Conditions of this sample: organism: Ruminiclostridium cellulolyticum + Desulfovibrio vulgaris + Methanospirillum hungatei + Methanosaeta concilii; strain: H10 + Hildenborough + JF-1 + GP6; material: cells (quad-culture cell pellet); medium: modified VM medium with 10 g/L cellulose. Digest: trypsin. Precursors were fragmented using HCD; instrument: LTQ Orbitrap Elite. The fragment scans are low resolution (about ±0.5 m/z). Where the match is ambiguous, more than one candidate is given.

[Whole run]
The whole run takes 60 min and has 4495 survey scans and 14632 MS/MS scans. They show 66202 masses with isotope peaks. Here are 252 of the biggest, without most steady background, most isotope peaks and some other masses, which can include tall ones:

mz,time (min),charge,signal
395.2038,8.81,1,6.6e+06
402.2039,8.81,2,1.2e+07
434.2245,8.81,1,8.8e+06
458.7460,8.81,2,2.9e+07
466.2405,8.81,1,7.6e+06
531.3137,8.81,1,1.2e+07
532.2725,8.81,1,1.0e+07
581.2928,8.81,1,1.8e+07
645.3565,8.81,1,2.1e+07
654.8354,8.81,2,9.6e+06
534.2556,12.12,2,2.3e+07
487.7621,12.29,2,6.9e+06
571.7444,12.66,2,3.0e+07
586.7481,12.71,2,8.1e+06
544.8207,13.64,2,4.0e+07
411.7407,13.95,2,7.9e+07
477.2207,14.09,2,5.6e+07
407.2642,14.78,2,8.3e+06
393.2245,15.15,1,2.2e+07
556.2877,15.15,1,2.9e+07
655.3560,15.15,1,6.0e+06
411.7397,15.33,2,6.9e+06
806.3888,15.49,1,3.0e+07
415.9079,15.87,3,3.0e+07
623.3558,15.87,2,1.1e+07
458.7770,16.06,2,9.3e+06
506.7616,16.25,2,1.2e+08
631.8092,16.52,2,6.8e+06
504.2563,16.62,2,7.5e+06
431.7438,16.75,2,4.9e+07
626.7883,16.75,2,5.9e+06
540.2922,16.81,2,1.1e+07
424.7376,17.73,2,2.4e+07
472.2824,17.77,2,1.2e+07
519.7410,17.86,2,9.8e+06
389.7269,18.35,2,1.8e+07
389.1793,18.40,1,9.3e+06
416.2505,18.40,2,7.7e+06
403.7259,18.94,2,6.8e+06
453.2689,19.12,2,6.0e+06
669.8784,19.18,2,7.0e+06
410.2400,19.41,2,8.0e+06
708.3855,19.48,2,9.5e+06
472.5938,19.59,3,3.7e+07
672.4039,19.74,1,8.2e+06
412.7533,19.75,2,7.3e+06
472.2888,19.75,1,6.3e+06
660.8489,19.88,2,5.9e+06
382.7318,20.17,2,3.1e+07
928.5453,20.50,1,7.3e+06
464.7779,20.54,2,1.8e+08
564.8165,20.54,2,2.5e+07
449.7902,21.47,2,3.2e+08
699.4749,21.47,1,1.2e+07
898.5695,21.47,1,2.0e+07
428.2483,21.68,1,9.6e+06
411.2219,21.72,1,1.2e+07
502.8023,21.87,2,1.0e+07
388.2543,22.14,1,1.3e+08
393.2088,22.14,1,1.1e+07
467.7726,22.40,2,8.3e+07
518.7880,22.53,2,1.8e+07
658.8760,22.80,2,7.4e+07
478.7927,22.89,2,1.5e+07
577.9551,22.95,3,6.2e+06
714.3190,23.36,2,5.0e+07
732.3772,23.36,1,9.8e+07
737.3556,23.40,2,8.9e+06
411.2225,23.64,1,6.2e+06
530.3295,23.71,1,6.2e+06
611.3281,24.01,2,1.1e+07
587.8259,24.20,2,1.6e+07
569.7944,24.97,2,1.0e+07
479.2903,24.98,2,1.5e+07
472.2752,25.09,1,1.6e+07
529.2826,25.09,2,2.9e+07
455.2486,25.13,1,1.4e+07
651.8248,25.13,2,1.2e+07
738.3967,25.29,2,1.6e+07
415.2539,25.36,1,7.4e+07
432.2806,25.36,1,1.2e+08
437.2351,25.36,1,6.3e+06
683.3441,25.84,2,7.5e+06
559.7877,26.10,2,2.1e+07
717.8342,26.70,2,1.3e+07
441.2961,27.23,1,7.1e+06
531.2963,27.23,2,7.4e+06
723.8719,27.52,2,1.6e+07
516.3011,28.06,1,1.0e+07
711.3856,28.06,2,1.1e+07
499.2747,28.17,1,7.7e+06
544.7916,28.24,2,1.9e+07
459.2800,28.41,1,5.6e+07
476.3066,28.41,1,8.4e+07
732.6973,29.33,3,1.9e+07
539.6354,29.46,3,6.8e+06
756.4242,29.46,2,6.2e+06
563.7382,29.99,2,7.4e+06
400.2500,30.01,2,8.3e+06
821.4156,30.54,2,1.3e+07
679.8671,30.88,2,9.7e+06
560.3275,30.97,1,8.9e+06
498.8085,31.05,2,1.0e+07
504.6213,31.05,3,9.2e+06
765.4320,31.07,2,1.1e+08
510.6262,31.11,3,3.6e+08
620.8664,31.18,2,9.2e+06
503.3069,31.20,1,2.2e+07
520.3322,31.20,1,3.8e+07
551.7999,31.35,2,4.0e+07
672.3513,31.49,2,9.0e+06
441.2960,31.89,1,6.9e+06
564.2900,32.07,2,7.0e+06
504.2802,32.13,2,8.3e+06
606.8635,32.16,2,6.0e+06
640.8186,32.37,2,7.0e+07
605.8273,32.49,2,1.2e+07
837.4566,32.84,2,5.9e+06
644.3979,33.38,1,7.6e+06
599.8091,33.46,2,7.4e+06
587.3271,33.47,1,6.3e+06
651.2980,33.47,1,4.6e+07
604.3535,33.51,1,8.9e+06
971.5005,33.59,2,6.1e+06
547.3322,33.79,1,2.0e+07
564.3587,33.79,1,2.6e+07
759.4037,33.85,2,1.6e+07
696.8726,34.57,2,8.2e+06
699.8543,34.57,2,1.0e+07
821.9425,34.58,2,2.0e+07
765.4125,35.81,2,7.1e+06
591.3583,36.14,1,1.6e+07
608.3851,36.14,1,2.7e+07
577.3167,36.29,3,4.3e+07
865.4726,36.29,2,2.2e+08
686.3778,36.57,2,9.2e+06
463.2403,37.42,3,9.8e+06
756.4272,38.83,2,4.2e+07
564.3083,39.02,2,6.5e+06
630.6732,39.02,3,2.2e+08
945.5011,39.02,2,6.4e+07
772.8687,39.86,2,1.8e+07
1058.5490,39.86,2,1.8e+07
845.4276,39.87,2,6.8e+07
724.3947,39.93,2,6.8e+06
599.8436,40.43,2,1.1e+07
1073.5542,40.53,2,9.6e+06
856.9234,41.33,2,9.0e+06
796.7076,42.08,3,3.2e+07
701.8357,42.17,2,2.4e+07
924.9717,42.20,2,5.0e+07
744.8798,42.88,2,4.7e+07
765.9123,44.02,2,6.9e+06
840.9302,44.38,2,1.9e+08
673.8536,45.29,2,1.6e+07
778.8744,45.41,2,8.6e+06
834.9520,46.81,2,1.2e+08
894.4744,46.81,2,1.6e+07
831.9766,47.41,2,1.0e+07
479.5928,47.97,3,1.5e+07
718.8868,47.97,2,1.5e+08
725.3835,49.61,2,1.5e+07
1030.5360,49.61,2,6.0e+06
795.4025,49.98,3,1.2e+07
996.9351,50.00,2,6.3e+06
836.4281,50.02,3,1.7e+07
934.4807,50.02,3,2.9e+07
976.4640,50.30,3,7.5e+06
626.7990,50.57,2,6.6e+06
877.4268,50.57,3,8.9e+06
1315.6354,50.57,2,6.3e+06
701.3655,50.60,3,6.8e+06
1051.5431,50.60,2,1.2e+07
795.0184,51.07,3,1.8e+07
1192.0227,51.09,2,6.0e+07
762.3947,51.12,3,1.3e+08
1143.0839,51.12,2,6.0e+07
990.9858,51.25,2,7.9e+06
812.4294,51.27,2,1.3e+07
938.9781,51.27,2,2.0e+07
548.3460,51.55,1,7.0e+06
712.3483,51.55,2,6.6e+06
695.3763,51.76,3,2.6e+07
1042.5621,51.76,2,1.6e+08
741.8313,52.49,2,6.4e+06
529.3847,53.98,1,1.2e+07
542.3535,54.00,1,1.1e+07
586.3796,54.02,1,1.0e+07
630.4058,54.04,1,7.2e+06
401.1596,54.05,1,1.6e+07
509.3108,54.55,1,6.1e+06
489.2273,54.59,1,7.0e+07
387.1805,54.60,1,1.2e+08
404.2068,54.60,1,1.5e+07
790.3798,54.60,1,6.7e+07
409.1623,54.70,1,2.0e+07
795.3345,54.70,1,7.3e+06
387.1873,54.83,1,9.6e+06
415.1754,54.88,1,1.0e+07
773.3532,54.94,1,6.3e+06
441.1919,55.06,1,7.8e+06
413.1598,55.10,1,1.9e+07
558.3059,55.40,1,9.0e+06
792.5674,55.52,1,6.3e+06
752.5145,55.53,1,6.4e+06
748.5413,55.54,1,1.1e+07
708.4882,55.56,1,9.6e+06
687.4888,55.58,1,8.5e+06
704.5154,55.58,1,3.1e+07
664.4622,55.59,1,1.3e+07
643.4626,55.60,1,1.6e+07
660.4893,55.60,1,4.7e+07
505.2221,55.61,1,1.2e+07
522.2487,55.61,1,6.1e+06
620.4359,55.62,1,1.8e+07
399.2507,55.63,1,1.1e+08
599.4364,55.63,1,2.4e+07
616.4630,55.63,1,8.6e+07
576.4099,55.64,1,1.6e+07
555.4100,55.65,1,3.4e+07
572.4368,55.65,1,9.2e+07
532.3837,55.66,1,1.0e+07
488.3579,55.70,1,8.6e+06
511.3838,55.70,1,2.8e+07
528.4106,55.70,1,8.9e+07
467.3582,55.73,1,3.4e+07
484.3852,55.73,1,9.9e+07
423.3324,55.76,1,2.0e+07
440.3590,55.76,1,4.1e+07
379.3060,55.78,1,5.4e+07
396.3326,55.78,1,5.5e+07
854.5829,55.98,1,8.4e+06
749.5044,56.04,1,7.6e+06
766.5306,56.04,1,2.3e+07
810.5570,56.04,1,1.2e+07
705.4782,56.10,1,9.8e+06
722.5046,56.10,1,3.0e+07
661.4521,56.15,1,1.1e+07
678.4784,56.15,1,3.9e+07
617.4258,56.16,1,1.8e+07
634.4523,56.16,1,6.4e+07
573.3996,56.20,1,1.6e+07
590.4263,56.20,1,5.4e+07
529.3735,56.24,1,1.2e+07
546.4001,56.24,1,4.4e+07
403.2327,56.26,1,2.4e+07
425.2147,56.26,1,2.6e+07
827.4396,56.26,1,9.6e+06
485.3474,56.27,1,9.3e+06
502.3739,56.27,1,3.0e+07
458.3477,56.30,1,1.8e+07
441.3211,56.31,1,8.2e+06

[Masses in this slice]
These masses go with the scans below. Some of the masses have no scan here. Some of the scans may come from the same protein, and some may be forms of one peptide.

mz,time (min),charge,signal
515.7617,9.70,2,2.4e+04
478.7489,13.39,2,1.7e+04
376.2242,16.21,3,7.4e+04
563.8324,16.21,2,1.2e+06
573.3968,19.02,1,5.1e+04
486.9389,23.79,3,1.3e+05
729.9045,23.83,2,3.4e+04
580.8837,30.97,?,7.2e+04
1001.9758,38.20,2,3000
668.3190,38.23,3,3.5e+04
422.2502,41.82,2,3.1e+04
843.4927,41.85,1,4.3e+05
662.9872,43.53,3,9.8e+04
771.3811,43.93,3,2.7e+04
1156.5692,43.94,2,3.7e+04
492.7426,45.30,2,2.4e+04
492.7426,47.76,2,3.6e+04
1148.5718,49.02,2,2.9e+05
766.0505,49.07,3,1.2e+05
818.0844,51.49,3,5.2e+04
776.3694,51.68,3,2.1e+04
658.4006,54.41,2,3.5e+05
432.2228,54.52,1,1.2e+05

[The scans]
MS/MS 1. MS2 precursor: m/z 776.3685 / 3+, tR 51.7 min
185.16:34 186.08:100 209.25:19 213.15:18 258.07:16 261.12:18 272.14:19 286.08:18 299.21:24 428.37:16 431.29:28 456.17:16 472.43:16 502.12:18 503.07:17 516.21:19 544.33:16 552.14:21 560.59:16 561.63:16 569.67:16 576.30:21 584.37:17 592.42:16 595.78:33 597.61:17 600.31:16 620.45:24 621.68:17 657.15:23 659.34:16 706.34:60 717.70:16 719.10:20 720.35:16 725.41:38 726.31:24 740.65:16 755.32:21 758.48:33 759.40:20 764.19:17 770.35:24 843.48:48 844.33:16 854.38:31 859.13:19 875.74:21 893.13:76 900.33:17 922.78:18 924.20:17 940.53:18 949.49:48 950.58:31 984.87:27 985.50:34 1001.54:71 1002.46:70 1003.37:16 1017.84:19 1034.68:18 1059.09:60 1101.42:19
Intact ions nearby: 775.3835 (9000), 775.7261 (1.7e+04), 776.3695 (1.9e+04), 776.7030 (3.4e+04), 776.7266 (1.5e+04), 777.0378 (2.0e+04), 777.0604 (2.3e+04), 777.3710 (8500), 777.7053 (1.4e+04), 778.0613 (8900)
Call: no confident match

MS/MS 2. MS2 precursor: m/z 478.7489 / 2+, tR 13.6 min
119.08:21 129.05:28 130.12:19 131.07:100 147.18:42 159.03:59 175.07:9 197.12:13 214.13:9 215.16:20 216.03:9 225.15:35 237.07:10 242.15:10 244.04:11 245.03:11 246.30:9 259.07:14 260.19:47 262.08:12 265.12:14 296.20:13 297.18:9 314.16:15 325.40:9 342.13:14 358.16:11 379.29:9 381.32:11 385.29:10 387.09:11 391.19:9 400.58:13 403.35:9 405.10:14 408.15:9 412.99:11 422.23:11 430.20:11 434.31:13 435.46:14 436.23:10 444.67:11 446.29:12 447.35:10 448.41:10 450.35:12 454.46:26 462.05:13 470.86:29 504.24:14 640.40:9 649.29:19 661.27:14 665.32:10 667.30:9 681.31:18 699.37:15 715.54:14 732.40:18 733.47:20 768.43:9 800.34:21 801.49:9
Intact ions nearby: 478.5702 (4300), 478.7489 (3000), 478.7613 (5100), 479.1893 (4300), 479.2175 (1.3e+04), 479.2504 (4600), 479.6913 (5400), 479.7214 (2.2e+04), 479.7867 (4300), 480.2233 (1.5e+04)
Call: SHALNATSR
Est. probability: 90%
Protein: Large ribosomal subunit protein bL28 (rpmB, B8I388)
Ion assignments: 175.07 y1 | 197.12 a2 | 225.15 b2 | 262.08 y2 | 296.20 b3 | 391.19 b4-H2O | 434.31 y4 | 435.46 y8 2+ | 661.27 y6 | 732.40 y7

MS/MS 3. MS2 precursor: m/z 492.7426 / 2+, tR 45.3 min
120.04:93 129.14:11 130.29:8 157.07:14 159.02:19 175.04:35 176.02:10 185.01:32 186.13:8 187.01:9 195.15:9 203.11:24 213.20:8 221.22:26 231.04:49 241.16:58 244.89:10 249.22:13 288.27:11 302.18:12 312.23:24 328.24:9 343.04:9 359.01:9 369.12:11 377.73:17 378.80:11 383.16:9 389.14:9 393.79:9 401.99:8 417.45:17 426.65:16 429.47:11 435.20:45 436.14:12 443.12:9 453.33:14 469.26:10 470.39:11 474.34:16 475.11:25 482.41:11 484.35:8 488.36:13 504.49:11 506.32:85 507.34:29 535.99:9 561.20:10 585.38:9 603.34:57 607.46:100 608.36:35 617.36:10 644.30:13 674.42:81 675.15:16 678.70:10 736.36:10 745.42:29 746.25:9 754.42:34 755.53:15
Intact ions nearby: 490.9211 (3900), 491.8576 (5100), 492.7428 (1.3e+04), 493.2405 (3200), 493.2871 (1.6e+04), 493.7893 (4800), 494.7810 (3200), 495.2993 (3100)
Call: DDFTAFLR
Est. probability: 99%
Protein: UTP--glucose-1-phosphate uridylyltransferase (Ccel_3407, B8I1R0)
Ion assignments: 120.04 imm F | 157.07 y1-H2O | 175.04 y1 | 203.11 a2 | 231.04 b2 | 288.27 y2 | 435.20 y3 | 436.14 y3 13C | 506.32 y4 | 507.34 y4 13C | 607.46 y5 | 608.36 y5 13C | 754.42 y6 | 755.53 y6 13C

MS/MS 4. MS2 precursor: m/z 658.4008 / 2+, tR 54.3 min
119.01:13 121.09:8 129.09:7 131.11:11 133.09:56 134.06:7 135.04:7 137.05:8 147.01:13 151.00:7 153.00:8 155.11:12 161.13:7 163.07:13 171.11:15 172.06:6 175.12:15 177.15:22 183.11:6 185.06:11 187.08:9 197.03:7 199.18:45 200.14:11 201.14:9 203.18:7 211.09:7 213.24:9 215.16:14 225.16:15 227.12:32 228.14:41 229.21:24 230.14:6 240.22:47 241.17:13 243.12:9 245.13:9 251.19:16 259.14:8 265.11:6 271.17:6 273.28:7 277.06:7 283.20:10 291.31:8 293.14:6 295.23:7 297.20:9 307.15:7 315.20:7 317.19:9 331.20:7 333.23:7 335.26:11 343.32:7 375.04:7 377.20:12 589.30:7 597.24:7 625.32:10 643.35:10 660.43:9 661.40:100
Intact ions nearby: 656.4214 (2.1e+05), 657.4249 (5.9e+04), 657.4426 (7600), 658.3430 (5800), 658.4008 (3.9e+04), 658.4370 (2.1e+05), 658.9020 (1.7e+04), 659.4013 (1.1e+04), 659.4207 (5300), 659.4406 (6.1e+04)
Call: no reliable match

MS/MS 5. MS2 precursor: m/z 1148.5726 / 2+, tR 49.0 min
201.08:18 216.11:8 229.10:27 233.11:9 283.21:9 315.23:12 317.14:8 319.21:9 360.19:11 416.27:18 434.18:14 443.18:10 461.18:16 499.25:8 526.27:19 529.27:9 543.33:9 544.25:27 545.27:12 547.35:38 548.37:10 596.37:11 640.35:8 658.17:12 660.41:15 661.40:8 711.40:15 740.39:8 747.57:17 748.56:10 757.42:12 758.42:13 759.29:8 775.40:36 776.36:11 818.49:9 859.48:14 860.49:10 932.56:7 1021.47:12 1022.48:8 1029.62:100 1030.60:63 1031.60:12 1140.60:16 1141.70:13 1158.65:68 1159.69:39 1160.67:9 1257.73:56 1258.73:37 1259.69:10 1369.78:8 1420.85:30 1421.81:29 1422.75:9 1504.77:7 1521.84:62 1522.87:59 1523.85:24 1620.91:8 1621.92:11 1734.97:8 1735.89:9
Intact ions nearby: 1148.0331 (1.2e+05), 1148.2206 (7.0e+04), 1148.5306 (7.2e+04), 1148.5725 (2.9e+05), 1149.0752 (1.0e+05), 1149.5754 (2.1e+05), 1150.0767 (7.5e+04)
Call: DIMTTNVTYVEPNASILDTAK
Est. probability: 99%
Protein: Putative signal transduction protein with CBS domains (Ccel_1780, B8I2Y8)
Ion assignments: 201.08 a2 or y2-NH3 | 229.10 b2 | 319.21 y3 | 360.19 b3 | 416.27 y4-H2O | 434.18 y4 | 443.18 b4-H2O | 461.18 b4 | 529.27 y5-H2O | 544.25 b5-H2O | 545.27 b5-H2O 13C | 547.35 y5 | 548.37 y5 13C | 660.41 y6 | 661.40 y6 13C | 747.57 y7 | 748.56 y7 13C | 757.42 b7-H2O | 758.42 b7-NH3 | 759.29 b7-NH3 13C | 775.40 b7 | 776.36 b7 13C | 818.49 y8 | 859.48 b8-NH3 | 860.49 b8-NH3 13C | 932.56 y9 | 1021.47 b9-H2O | 1029.62 y10 | 1030.60 y10 13C | 1158.65 y11 | 1159.69 y11 13C | 1257.73 y12 | 1258.73 y12 13C | 1420.85 y13 | 1421.81 y13 13C | 1504.77 y14-NH3 | 1521.84 y14 | 1522.87 y14 13C | 1620.91 y15 | 1734.97 y16 | 1735.89 y16 13C

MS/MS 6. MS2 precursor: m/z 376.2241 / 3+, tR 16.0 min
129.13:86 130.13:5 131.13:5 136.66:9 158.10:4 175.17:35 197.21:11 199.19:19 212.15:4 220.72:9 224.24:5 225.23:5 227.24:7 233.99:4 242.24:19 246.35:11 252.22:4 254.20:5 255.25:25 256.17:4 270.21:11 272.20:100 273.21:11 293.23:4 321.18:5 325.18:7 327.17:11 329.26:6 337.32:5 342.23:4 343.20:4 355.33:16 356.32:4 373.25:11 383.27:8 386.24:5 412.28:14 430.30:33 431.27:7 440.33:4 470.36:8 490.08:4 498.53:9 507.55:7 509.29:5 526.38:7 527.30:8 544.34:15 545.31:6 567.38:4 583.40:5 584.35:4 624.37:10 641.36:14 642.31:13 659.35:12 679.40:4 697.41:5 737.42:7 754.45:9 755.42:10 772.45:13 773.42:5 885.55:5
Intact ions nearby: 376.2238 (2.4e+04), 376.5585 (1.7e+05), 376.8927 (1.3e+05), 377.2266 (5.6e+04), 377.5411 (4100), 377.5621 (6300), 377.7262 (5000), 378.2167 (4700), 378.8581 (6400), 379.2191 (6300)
Call: IKIIDNGTPR
Est. probability: 99%
Protein: Large ribosomal subunit protein bL28 (rpmB, B8I388)
Ion assignments: 136.66 y2 2+ | 158.10 y1-NH3 | 175.17 y1 | 224.24 b2-H2O | 225.23 b2-NH3 | 242.24 b2 | 254.20 y2-H2O | 255.25 y2-NH3 | 272.20 y2 | 337.32 b3-H2O | 355.33 b3 | 373.25 y3 | 412.28 y4-H2O | 430.30 y4 | 431.27 y4 13C | 498.53 y9-H2O 2+ | 507.55 y9 2+ | 527.30 y5-NH3 | 544.34 y5 | 545.31 y5 13C | 583.40 b5 | 641.36 y6-H2O | 659.35 y6 | 697.41 b6 | 737.42 b7-NH3 | 754.45 b7 | 755.42 y7-NH3 | 772.45 y7 | 773.42 y7 13C | 885.55 y8

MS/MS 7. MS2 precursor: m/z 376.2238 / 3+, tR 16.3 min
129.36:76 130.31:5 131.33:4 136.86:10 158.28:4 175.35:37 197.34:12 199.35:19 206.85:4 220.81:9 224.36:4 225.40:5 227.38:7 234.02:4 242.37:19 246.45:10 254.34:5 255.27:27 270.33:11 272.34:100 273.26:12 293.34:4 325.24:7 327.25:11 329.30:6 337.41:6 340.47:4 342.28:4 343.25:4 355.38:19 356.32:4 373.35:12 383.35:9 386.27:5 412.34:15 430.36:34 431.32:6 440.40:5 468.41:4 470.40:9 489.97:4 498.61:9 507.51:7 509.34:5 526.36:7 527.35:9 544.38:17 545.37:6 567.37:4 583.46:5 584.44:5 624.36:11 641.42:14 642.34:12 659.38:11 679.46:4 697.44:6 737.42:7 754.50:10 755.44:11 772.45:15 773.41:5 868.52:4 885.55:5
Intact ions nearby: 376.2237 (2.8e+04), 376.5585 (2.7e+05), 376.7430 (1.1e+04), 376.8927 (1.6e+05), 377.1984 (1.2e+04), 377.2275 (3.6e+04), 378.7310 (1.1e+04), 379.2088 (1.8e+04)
The same precursor as scan 6 and at about the same time. Recurring here: that scan's y2 2+, y3, y4, y5, y6, y7, y8 and y9 2+.
Call: IKIIDNGTPR
Est. probability: 99%
Protein: Large ribosomal subunit protein bL28 (rpmB, B8I388)
Ion assignments: 136.86 y2 2+ | 175.35 y1 | 224.36 b2-H2O | 242.37 b2 | 254.34 y2-H2O | 255.27 y2-NH3 | 272.34 y2 | 337.41 b3-H2O | 355.38 b3 | 373.35 y3 | 412.34 y4-H2O | 430.36 y4 | 431.32 y4 13C | 498.61 y9-H2O 2+ | 507.51 y9 2+ | 526.36 y5-H2O | 527.35 y5-NH3 | 544.38 y5 | 545.37 y5 13C | 583.46 b5 | 641.42 y6-H2O | 659.38 y6 | 697.44 b6 | 754.50 b7 or y7-H2O | 755.44 y7-NH3 | 772.45 y7 | 773.41 y7 13C | 868.52 y8-NH3 | 885.55 y8

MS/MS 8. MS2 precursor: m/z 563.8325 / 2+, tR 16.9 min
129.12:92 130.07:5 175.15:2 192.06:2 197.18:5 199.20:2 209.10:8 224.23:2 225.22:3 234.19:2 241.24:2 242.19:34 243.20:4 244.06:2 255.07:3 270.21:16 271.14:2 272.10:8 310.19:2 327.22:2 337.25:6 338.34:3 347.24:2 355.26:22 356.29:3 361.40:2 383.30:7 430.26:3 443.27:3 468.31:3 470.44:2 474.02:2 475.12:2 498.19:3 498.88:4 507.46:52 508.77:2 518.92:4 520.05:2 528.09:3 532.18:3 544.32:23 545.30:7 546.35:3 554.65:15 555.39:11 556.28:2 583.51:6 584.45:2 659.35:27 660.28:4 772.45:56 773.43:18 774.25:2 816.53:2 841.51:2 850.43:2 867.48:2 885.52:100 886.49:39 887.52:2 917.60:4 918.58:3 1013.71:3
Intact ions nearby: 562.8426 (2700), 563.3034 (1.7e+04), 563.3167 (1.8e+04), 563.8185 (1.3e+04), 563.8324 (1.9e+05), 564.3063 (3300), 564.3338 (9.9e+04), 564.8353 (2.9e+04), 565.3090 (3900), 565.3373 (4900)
The same neutral mass as scan 6, in a different charge state. Recurring here: that scan's y1, y2, y4, y5, y6, y7, y8 and y9 2+.
Call: IKIIDNGTPR
Est. probability: 99%
Protein: Large ribosomal subunit protein bL28 (rpmB, B8I388)
Ion assignments: 175.15 y1 | 224.23 b2-H2O | 225.22 b2-NH3 | 242.19 b2 | 272.10 y2 | 337.25 b3-H2O | 355.26 b3 | 430.26 y4 | 443.27 y8 2+ | 468.31 b4 | 507.46 y9 2+ | 544.32 y5 | 545.30 y5 13C | 554.65 parent-H2O 2+ | 583.51 b5 | 584.45 b5 13C | 659.35 y6 | 660.28 y6 13C | 772.45 y7 | 773.43 y7 13C | 885.52 y8 | 886.49 y8 13C | 1013.71 y9

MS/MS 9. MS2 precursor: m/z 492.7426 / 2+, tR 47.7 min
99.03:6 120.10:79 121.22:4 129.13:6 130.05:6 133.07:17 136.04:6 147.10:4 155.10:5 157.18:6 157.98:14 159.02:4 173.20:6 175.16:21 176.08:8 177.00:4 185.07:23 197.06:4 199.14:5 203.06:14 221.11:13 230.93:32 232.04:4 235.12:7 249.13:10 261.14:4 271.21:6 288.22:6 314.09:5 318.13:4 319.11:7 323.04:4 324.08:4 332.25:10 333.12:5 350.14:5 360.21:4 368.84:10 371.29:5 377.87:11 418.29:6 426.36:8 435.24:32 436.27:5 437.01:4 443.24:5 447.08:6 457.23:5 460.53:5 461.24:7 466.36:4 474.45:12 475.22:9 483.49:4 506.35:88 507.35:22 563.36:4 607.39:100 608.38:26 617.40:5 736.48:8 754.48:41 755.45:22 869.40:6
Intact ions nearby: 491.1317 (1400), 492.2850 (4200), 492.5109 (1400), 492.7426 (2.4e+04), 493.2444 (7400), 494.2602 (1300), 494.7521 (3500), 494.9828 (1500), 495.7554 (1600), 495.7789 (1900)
The same precursor as scan 3, but 2 min later. The peaks in common include scan 3's b2, y1, y2, y3, y4, y5 and y6.
Call: DDFTAFLR
Est. probability: 99%
Protein: UTP--glucose-1-phosphate uridylyltransferase (Ccel_3407, B8I1R0)
Ion assignments: 120.10 imm F | 157.18 y1-H2O | 175.16 y1 | 203.06 a2 | 230.93 b2 | 271.21 y2-NH3 | 288.22 y2 | 350.14 a3 | 360.21 b3-H2O | 368.84 y6-H2O 2+ | 377.87 y6 2+ | 418.29 y3-NH3 | 435.24 y3 | 436.27 y3 13C | 461.24 b4-H2O | 506.35 y4 | 507.35 y4 13C | 607.39 y5 | 608.38 y5 13C | 736.48 y6-H2O | 754.48 y6 | 755.45 y6 13C | 869.40 y7

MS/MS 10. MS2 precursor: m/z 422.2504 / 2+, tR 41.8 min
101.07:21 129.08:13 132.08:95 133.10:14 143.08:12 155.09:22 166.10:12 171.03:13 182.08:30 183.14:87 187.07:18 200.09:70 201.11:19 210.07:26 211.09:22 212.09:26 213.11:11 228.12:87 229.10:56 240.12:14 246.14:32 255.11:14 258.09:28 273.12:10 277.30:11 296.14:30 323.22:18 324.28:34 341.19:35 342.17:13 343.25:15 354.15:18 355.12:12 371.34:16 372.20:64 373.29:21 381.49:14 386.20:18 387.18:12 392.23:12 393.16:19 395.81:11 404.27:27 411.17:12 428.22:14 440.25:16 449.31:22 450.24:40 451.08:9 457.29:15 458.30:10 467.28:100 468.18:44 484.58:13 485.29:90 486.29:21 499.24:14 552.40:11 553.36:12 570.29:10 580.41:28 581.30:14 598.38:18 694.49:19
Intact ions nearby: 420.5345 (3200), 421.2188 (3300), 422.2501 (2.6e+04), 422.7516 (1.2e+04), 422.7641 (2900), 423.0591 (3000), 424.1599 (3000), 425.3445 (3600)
Call: QVISGLNL
Est. probability: 99%
Protein: L-lactate dehydrogenase (ldh, B8I648)
Ion assignments: 101.07 a1 | 132.08 y1 | 200.09 a2 | 210.07 b2-H2O | 228.12 b2 | 246.14 y2 | 323.22 b3-H2O | 341.19 b3 | 411.17 b4-NH3 | 428.22 b4 | 467.28 b5-H2O | 485.29 b5 | 598.38 b6

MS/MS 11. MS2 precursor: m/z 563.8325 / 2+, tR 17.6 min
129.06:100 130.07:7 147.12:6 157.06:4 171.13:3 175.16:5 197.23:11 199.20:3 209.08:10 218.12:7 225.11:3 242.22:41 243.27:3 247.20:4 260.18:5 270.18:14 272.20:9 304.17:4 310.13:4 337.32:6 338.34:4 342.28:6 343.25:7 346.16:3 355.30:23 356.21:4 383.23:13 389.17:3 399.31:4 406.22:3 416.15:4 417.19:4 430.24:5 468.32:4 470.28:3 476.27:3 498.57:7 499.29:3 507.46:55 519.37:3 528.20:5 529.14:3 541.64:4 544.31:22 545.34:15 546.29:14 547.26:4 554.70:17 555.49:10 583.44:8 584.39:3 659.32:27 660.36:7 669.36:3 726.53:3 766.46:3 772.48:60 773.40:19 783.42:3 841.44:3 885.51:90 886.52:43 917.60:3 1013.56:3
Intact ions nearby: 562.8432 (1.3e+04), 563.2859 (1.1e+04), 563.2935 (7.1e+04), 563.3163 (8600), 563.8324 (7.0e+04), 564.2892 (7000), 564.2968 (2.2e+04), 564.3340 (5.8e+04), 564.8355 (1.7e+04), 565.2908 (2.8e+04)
The same precursor as scan 8. Recurring here: that scan's y2, y4, y5, y6, y7, y8, y9 and y9 2+.
Call: IKIIDNGTPR
Est. probability: 99%
Protein: Large ribosomal subunit protein bL28 (rpmB, B8I388)
Ion assignments: 157.06 y1-H2O | 175.16 y1 | 225.11 b2-NH3 | 242.22 b2 | 272.20 y2 | 337.32 b3-H2O | 355.30 b3 | 430.24 y4 | 468.32 b4 | 507.46 y9 2+ | 544.31 y5 | 554.70 parent-H2O 2+ | 583.44 b5 | 584.39 b5 13C | 659.32 y6 | 660.36 y6 13C | 772.48 y7 | 773.40 y7 13C | 885.51 y8 | 886.52 y8 13C | 1013.56 y9

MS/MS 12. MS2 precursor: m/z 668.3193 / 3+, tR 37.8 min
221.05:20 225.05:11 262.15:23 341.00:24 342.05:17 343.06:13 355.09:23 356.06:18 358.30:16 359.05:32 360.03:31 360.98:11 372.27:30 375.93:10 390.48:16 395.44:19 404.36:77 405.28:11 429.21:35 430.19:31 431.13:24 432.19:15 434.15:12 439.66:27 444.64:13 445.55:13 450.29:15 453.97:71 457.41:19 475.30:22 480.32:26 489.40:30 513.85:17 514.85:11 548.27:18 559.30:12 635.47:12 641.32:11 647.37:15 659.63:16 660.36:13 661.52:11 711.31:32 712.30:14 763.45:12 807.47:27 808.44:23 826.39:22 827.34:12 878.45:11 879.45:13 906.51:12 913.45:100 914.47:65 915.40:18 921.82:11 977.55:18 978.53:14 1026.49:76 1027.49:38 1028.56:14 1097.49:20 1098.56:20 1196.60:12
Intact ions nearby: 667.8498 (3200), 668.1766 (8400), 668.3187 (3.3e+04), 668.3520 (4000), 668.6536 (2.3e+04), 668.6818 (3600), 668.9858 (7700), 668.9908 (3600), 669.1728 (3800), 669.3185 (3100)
Call: YGKTPLM(ox)VAISDYNGDDK
Est. probability: 99%
Protein: Ankyrin (Ccel_1493, B8I220)
Ion assignments: 221.05 b2 | 262.15 y2 | 404.36 b7 2+ | 434.15 y4 | 450.29 b4 | 453.97 b8 2+ | 457.41 y8 2+ | 480.32 b9-H2O 2+ | 489.40 b9 2+ | 513.85 y9 2+ | 548.27 y5 | 660.36 b6 | 711.31 y6 | 712.30 y6 13C | 807.47 b7 | 826.39 y7 | 827.34 y7 13C | 906.51 b8 | 913.45 y8 | 914.47 y8 13C | 977.55 b9 | 978.53 b9 13C | 1026.49 y9 | 1027.49 y9 13C | 1097.49 y10 | 1196.60 y11

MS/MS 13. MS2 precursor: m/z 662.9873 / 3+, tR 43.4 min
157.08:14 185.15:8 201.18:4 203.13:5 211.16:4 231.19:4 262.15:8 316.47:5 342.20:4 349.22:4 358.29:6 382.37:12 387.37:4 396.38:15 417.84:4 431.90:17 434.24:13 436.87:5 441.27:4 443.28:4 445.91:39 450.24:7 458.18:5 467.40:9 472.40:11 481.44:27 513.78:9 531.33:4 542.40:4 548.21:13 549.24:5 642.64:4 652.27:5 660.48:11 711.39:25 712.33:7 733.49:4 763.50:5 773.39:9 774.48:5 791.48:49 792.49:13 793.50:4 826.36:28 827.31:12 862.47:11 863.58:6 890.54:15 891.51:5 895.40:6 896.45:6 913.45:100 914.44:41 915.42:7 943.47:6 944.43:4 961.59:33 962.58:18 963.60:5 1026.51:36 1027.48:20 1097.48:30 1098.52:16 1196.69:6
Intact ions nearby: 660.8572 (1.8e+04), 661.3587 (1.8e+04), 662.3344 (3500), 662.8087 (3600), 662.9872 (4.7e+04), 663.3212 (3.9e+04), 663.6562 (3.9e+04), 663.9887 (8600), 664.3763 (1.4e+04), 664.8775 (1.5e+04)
Compared with scan 12, this peptide measures about 16.00 Da lighter. Shared peaks include scan 12's y5, y6, y7, y8, y9, y9 2+, y10 and y11. Moved by the same mass, divided by the ion's charge: that scan's b7 to 791.48, b7 2+ to 396.38, b8 to 890.54, b8 2+ to 445.91, b9 to 961.59.
Call: YGKTPLMVAISDYNGDDK
Est. probability: 99%
Protein: Ankyrin (Ccel_1493, B8I220)
Ion assignments: 203.13 b2-H2O | 262.15 y2 | 349.22 b3 | 396.38 b7 2+ | 434.24 y4 | 445.91 b8 2+ | 450.24 b4 | 472.40 b9-H2O 2+ | 481.44 b9 2+ | 513.78 y9 2+ | 531.33 y5-NH3 | 548.21 y5 | 660.48 b6 | 711.39 y6 | 712.33 y6 13C | 763.50 a7 | 773.39 b7-H2O | 791.48 b7 | 792.49 b7 13C | 826.36 y7 | 827.31 y7 13C | 862.47 a8 | 890.54 b8 | 891.51 b8 13C | 895.40 y8-H2O | 896.45 y8-NH3 | 913.45 y8 | 914.44 y8 13C | 961.59 b9 | 962.58 b9 13C | 1026.51 y9 | 1027.48 y9 13C | 1097.48 y10 | 1098.52 y10 13C | 1196.69 y11

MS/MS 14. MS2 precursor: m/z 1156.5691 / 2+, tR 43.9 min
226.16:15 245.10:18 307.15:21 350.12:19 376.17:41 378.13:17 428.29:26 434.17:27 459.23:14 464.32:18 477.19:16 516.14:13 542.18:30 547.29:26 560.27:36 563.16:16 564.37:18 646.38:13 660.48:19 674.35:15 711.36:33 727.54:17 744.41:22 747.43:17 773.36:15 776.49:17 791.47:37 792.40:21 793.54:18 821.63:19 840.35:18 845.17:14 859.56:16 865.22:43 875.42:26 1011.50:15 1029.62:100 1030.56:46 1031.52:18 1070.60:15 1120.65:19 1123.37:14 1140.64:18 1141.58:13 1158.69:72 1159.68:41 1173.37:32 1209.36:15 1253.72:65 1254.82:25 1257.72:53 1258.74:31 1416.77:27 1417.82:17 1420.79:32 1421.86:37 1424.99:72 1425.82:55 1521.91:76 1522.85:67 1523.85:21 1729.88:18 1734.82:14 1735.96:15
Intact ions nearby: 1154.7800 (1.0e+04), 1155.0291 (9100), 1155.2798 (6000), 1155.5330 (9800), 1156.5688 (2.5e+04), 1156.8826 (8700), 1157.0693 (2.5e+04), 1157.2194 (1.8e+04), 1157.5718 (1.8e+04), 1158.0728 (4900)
Relative to scan 5, this peptide measures about 15.99 Da heavier. Recurring here: scan 5's y6, y7, y10, y11, y12, y13, y14 and y16. Moved by the same mass: that scan's b3 to 376.17, b4 to 477.19, b7 to 791.47.
Call: DIM(ox)TTNVTYVEPNASILDTAK
Est. probability: 99%
Protein: Putative signal transduction protein with CBS domains (Ccel_1780, B8I2Y8)
Ion assignments: 376.17 b3 | 434.17 y4 | 459.23 b4-H2O | 477.19 b4 | 547.29 y5 | 560.27 b5-H2O | 660.48 y6 | 674.35 b6-H2O | 711.36 y13 2+ | 747.43 y7 | 773.36 b7-H2O | 791.47 b7 | 792.40 b7 13C | 875.42 b8-NH3 | 1011.50 y10-H2O | 1029.62 y10 | 1030.56 y10 13C | 1140.64 y11-H2O | 1158.69 y11 | 1159.68 y11 13C | 1257.72 y12 | 1258.74 y12 13C | 1420.79 y13 | 1521.91 y14 | 1522.85 y14 13C | 1734.82 y16 | 1735.96 y16 13C

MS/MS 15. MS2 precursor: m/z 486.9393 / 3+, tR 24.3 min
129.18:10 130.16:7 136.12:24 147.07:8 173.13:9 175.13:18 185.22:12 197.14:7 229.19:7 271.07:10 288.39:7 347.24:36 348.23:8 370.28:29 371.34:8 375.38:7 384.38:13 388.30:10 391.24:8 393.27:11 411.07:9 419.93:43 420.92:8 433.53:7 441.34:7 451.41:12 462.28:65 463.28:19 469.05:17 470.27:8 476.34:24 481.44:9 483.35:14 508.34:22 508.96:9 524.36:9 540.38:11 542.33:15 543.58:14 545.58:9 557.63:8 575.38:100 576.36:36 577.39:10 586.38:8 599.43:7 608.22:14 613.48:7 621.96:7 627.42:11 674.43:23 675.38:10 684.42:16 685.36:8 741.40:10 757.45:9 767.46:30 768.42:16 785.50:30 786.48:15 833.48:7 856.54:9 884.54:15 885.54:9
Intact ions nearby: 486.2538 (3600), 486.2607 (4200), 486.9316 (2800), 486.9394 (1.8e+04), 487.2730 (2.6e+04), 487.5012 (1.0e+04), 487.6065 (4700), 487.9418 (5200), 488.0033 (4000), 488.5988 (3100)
Call: NRVIGSGTVLDTAR
Est. probability: 99%
Protein: L-lactate dehydrogenase (ldh, B8I648)
Ion assignments: 136.12 b2 2+ | 175.13 y1 | 229.19 y2-NH3 | 288.39 y5 2+ | 347.24 y3 | 370.28 b3 | 371.34 b3 13C | 384.38 b8-H2O 2+ | 388.30 y7 2+ | 393.27 b8 2+ | 462.28 y4 | 463.28 y4 13C | 483.35 b4 | 540.38 b5 | 545.58 y11 2+ | 575.38 y5 | 576.36 y5 13C | 599.43 a6 | 627.42 b6 | 674.43 y6 | 675.38 y6 13C | 684.42 b7 | 685.36 b7 13C | 767.46 b8-H2O | 768.42 b8-H2O 13C | 785.50 b8 | 786.48 b8 13C | 884.54 b9 | 885.54 b9 13C

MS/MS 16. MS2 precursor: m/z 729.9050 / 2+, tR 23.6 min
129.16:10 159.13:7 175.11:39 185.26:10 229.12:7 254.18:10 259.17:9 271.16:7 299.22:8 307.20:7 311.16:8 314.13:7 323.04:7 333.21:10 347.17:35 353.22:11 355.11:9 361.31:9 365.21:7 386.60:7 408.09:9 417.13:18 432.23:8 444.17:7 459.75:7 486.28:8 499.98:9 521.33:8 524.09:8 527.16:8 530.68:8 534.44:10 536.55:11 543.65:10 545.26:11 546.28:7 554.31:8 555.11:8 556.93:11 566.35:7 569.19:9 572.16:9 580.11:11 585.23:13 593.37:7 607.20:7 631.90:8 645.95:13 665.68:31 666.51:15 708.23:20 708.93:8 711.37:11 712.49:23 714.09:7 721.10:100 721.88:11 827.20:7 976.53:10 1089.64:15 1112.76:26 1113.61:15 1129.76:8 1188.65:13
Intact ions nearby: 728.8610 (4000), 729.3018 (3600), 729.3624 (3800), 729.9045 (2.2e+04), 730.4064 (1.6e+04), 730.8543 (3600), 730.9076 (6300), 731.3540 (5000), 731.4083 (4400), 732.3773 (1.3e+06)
The same neutral mass as scan 15, at another charge. Shared peaks include scan 15's y1, y3 and y11 2+.
Call: NRVIGSGTVLDTAR
Est. probability: 99%
Protein: L-lactate dehydrogenase (ldh, B8I648)
Ion assignments: 175.11 y1 | 229.12 y2-NH3 | 254.18 b2-NH3 | 271.16 b2 | 347.17 y3 | 353.22 b3-NH3 | 444.17 y4-H2O | 545.26 y11 2+ | 556.93 b11 2+ | 721.10 parent-H2O 2+ | 976.53 y10 | 1089.64 y11 | 1188.65 y12

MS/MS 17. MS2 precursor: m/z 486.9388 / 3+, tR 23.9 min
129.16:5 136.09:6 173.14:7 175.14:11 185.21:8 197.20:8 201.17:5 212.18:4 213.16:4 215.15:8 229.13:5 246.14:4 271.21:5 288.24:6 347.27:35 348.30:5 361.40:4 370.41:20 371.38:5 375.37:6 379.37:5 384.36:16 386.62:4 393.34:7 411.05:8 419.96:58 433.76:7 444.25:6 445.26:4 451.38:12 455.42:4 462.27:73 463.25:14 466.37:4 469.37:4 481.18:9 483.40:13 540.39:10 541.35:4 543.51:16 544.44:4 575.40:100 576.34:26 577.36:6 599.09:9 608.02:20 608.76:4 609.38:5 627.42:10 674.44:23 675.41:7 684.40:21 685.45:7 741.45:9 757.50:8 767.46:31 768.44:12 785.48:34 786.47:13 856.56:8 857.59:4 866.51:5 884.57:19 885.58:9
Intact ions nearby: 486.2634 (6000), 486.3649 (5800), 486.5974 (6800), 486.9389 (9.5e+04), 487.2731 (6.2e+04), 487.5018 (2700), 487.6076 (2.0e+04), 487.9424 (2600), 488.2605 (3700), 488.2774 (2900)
The same neutral mass as scan 16, at another charge and at about the same time. Shared peaks include that scan's b2, y1 and y3.
Call: NRVIGSGTVLDTAR
Est. probability: 99%
Protein: L-lactate dehydrogenase (ldh, B8I648)
Ion assignments: 136.09 b2 2+ | 175.14 y1 | 246.14 y2 | 271.21 b2 | 288.24 y5 2+ | 347.27 y3 | 370.41 b3 | 371.38 b3 13C | 384.36 b8-H2O 2+ | 393.34 b8 2+ | 444.25 y4-H2O | 451.38 y9-H2O 2+ | 462.27 y4 | 463.25 y4 13C | 466.37 b4-NH3 | 481.18 parent-H2O 3+ | 483.40 b4 | 540.39 b5 | 541.35 b5 13C | 575.40 y5 | 576.34 y5 13C | 609.38 b6-H2O | 627.42 b6 | 674.44 y6 | 675.41 y6 13C | 684.40 b7 | 685.45 b7 13C | 757.50 y7-H2O or a8 | 767.46 b8-H2O | 768.44 b8-H2O 13C | 785.48 b8 | 786.47 b8 13C | 866.51 b9-H2O | 884.57 b9 | 885.58 b9 13C

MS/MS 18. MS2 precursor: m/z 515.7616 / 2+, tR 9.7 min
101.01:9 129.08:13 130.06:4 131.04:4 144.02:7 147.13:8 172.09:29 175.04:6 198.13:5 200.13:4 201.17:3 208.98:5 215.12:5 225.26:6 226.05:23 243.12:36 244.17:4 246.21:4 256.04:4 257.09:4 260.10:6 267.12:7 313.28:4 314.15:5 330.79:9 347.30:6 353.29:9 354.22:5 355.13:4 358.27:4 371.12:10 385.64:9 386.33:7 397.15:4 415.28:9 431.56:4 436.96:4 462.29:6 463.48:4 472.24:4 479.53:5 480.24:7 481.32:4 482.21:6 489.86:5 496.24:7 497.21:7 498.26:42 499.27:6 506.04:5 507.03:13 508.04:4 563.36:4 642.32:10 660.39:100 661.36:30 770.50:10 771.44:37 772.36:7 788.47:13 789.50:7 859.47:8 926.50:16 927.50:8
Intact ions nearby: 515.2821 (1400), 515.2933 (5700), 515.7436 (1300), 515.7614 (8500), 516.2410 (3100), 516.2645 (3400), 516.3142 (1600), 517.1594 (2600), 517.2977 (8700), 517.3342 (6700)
Call: NGAQPTDTVK
Est. probability: 99%
Protein: Small ribosomal subunit protein bS16 (rpsP, B8I7T2)
Ion assignments: 129.08 y1-H2O | 144.02 a2 | 147.13 y1 | 172.09 b2 | 215.12 a3 | 225.26 b3-H2O | 226.05 b3-NH3 | 243.12 b3 | 246.21 y2 | 330.79 y6 2+ | 347.30 y3 | 353.29 b4-H2O | 371.12 b4 | 462.29 y4 | 507.03 parent-H2O 2+ | 563.36 y5 | 642.32 y6-H2O | 660.39 y6 | 661.36 y6 13C | 770.50 y7-H2O | 771.44 y7-NH3 | 772.36 y7-NH3 13C | 788.47 y7 | 789.50 y7 13C | 859.47 y8

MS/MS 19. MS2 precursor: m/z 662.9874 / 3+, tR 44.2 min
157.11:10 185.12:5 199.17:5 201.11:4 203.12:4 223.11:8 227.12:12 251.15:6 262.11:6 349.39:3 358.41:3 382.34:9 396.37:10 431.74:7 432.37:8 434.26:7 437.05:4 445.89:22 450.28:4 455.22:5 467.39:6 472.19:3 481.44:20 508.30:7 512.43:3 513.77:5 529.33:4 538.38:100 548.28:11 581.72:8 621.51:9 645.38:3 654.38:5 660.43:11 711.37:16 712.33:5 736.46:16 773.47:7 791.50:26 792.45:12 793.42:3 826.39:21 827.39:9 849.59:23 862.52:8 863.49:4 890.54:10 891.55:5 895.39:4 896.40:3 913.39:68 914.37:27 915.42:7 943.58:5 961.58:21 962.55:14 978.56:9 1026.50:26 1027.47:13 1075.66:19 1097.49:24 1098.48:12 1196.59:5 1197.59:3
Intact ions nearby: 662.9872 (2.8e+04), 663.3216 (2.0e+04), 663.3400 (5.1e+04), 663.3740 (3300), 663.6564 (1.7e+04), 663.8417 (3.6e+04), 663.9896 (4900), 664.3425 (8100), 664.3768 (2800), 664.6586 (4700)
The same precursor as scan 13. Shared peaks include that scan's y5, y6, y7, y8, y9, y9 2+, y10 and y11.
Call: YGKTPLMVAISDYNGDDK
Est. probability: 99%
Protein: Ankyrin (Ccel_1493, B8I220)
Ion assignments: 203.12 b2-H2O | 262.11 y2 | 396.37 b7 2+ | 432.37 b4-H2O | 434.26 y4 | 445.89 b8 2+ | 450.28 b4 | 481.44 b9 2+ | 513.77 y9 2+ | 548.28 y5 | 581.72 b11 2+ | 660.43 b6 | 711.37 y6 | 712.33 y6 13C | 773.47 b7-H2O | 791.50 b7 | 792.45 b7 13C | 826.39 y7 | 827.39 y7 13C | 862.52 a8 | 890.54 b8 | 891.55 b8 13C | 895.39 y8-H2O | 913.39 y8 | 914.37 y8 13C | 943.58 b9-H2O | 961.58 b9 | 962.55 b9 13C | 1026.50 y9 | 1027.47 y9 13C | 1097.49 y10 | 1098.48 y10 13C | 1196.59 y11 | 1197.59 y11 13C

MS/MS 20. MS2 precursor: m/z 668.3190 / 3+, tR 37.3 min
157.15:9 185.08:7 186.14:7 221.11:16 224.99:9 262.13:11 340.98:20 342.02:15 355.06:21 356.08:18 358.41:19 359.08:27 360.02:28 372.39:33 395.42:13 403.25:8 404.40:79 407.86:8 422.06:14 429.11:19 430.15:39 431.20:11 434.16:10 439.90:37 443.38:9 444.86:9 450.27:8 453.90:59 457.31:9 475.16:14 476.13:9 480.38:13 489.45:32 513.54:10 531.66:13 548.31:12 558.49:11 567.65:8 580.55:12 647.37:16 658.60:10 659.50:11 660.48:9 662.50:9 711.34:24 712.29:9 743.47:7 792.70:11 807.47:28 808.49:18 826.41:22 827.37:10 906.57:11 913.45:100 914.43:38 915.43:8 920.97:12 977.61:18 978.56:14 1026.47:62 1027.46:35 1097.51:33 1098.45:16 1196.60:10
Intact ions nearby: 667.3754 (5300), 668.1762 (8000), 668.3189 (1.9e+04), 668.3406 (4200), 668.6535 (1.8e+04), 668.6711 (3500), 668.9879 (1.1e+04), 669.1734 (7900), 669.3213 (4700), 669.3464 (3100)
The same precursor as scan 12 and at about the same time. Shared peaks include that scan's y5, y6, y7, y8, y8 2+, y9, y10 and y11.
Call: YGKTPLM(ox)VAISDYNGDDK
Est. probability: 99%
Protein: Ankyrin (Ccel_1493, B8I220)
Ion assignments: 221.11 b2 | 262.13 y2 | 404.40 b7 2+ | 434.16 y4 | 450.27 b4 | 453.90 b8 2+ | 457.31 y8 2+ | 480.38 b9-H2O 2+ | 489.45 b9 2+ | 548.31 y5 | 580.55 b11-H2O 2+ | 662.50 parent-H2O 3+ | 711.34 y6 | 712.29 y6 13C | 807.47 b7 | 808.49 b7 13C | 826.41 y7 | 827.37 y7 13C | 906.57 b8 | 913.45 y8 | 914.43 y8 13C | 977.61 b9 | 978.56 b9 13C | 1026.47 y9 | 1027.46 y9 13C | 1097.51 y10 | 1098.45 y10 13C | 1196.60 y11

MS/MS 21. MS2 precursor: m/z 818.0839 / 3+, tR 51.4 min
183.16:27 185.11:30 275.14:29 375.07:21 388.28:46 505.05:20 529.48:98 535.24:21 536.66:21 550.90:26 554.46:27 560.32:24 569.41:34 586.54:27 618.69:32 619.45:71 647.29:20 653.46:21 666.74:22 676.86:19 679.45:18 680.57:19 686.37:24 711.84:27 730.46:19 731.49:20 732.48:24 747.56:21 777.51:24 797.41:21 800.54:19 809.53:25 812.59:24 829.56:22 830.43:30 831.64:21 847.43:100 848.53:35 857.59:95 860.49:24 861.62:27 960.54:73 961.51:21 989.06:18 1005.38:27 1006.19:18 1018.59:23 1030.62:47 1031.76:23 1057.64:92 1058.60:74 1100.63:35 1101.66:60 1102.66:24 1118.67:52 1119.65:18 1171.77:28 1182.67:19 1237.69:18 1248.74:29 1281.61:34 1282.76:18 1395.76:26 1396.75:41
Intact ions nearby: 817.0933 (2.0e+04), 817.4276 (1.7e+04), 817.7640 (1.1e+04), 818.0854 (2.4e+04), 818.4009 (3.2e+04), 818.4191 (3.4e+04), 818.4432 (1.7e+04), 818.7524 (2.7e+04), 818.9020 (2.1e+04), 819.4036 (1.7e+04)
Call: DGRFIEEIGTYNPIVEPVQ(deam)FK
Est. probability: 60%
Could also be: anything else, 40%
Protein: Small ribosomal subunit protein bS16 (rpsP, B8I7T2), if the peptide is right
Ion assignments: 529.48 y9 2+ | 550.90 b10-H2O 2+ | 586.54 y10 2+ | 619.45 y5 | 730.46 y6-H2O | 731.49 y6-NH3 | 829.56 y7-H2O or b7-H2O | 830.43 b7-NH3 or y7-NH3 | 847.43 b7 or y7 | 960.54 y8 or b8 | 989.06 y17 2+ | 1057.64 y9 | 1058.60 y9 13C | 1118.67 b10 | 1119.65 b10 13C | 1171.77 y10 | 1281.61 b11 | 1282.76 b11 13C | 1395.76 b12

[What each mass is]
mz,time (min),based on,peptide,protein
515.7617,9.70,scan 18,NGAQPTDTVK,rpsP
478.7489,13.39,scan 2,SHALNATSR,rpmB
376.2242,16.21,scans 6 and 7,IKIIDNGTPR,rpmB
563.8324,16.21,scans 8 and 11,IKIIDNGTPR,rpmB
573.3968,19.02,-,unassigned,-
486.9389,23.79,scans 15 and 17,NRVIGSGTVLDTAR,ldh
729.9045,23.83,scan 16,NRVIGSGTVLDTAR,ldh
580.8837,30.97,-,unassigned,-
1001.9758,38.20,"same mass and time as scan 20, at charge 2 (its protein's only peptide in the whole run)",YGKTPLM(ox)VAISDYNGDDK,Ankyrin (B8I220) (rests on one peptide)
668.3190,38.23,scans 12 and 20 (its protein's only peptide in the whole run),YGKTPLM(ox)VAISDYNGDDK,Ankyrin (B8I220) (rests on one peptide)
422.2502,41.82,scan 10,QVISGLNL,ldh
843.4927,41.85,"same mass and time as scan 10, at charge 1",QVISGLNL,ldh
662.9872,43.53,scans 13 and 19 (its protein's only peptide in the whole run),YGKTPLMVAISDYNGDDK,Ankyrin (B8I220) (rests on one peptide)
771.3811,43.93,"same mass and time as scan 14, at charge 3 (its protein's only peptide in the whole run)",DIM(ox)TTNVTYVEPNASILDTAK,Putative signal transduction protein with CBS domains (B8I2Y8) (rests on one peptide)
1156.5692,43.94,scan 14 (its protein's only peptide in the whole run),DIM(ox)TTNVTYVEPNASILDTAK,Putative signal transduction protein with CBS domains (B8I2Y8) (rests on one peptide)
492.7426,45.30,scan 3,DDFTAFLR,UTP--glucose-1-phosphate uridylyltransferase (B8I1R0)
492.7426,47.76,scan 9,DDFTAFLR,UTP--glucose-1-phosphate uridylyltransferase (B8I1R0)
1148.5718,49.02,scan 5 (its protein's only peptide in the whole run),DIMTTNVTYVEPNASILDTAK,Putative signal transduction protein with CBS domains (B8I2Y8) (rests on one peptide)
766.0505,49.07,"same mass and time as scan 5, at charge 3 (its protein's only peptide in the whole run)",DIMTTNVTYVEPNASILDTAK,Putative signal transduction protein with CBS domains (B8I2Y8) (rests on one peptide)
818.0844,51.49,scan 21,DGRFIEEIGTYNPIVEPVQ(deam)FK (uncertain),"rpsP, if the peptide is right"
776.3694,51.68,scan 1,unassigned,-
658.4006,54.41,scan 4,unassigned,-
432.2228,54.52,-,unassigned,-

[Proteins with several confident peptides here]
- Scans 2, 6, 7, 8 and 11: 2 peptides of Large ribosomal subunit protein bL28 (rpmB, B8I388). These scans cover residues 18-26 and 35-44 of its 62 residues.
- Scans 10, 15, 16 and 17: 2 peptides of L-lactate dehydrogenase (ldh, B8I648). These scans cover residues 141-154 and 309-316 of its 316 residues.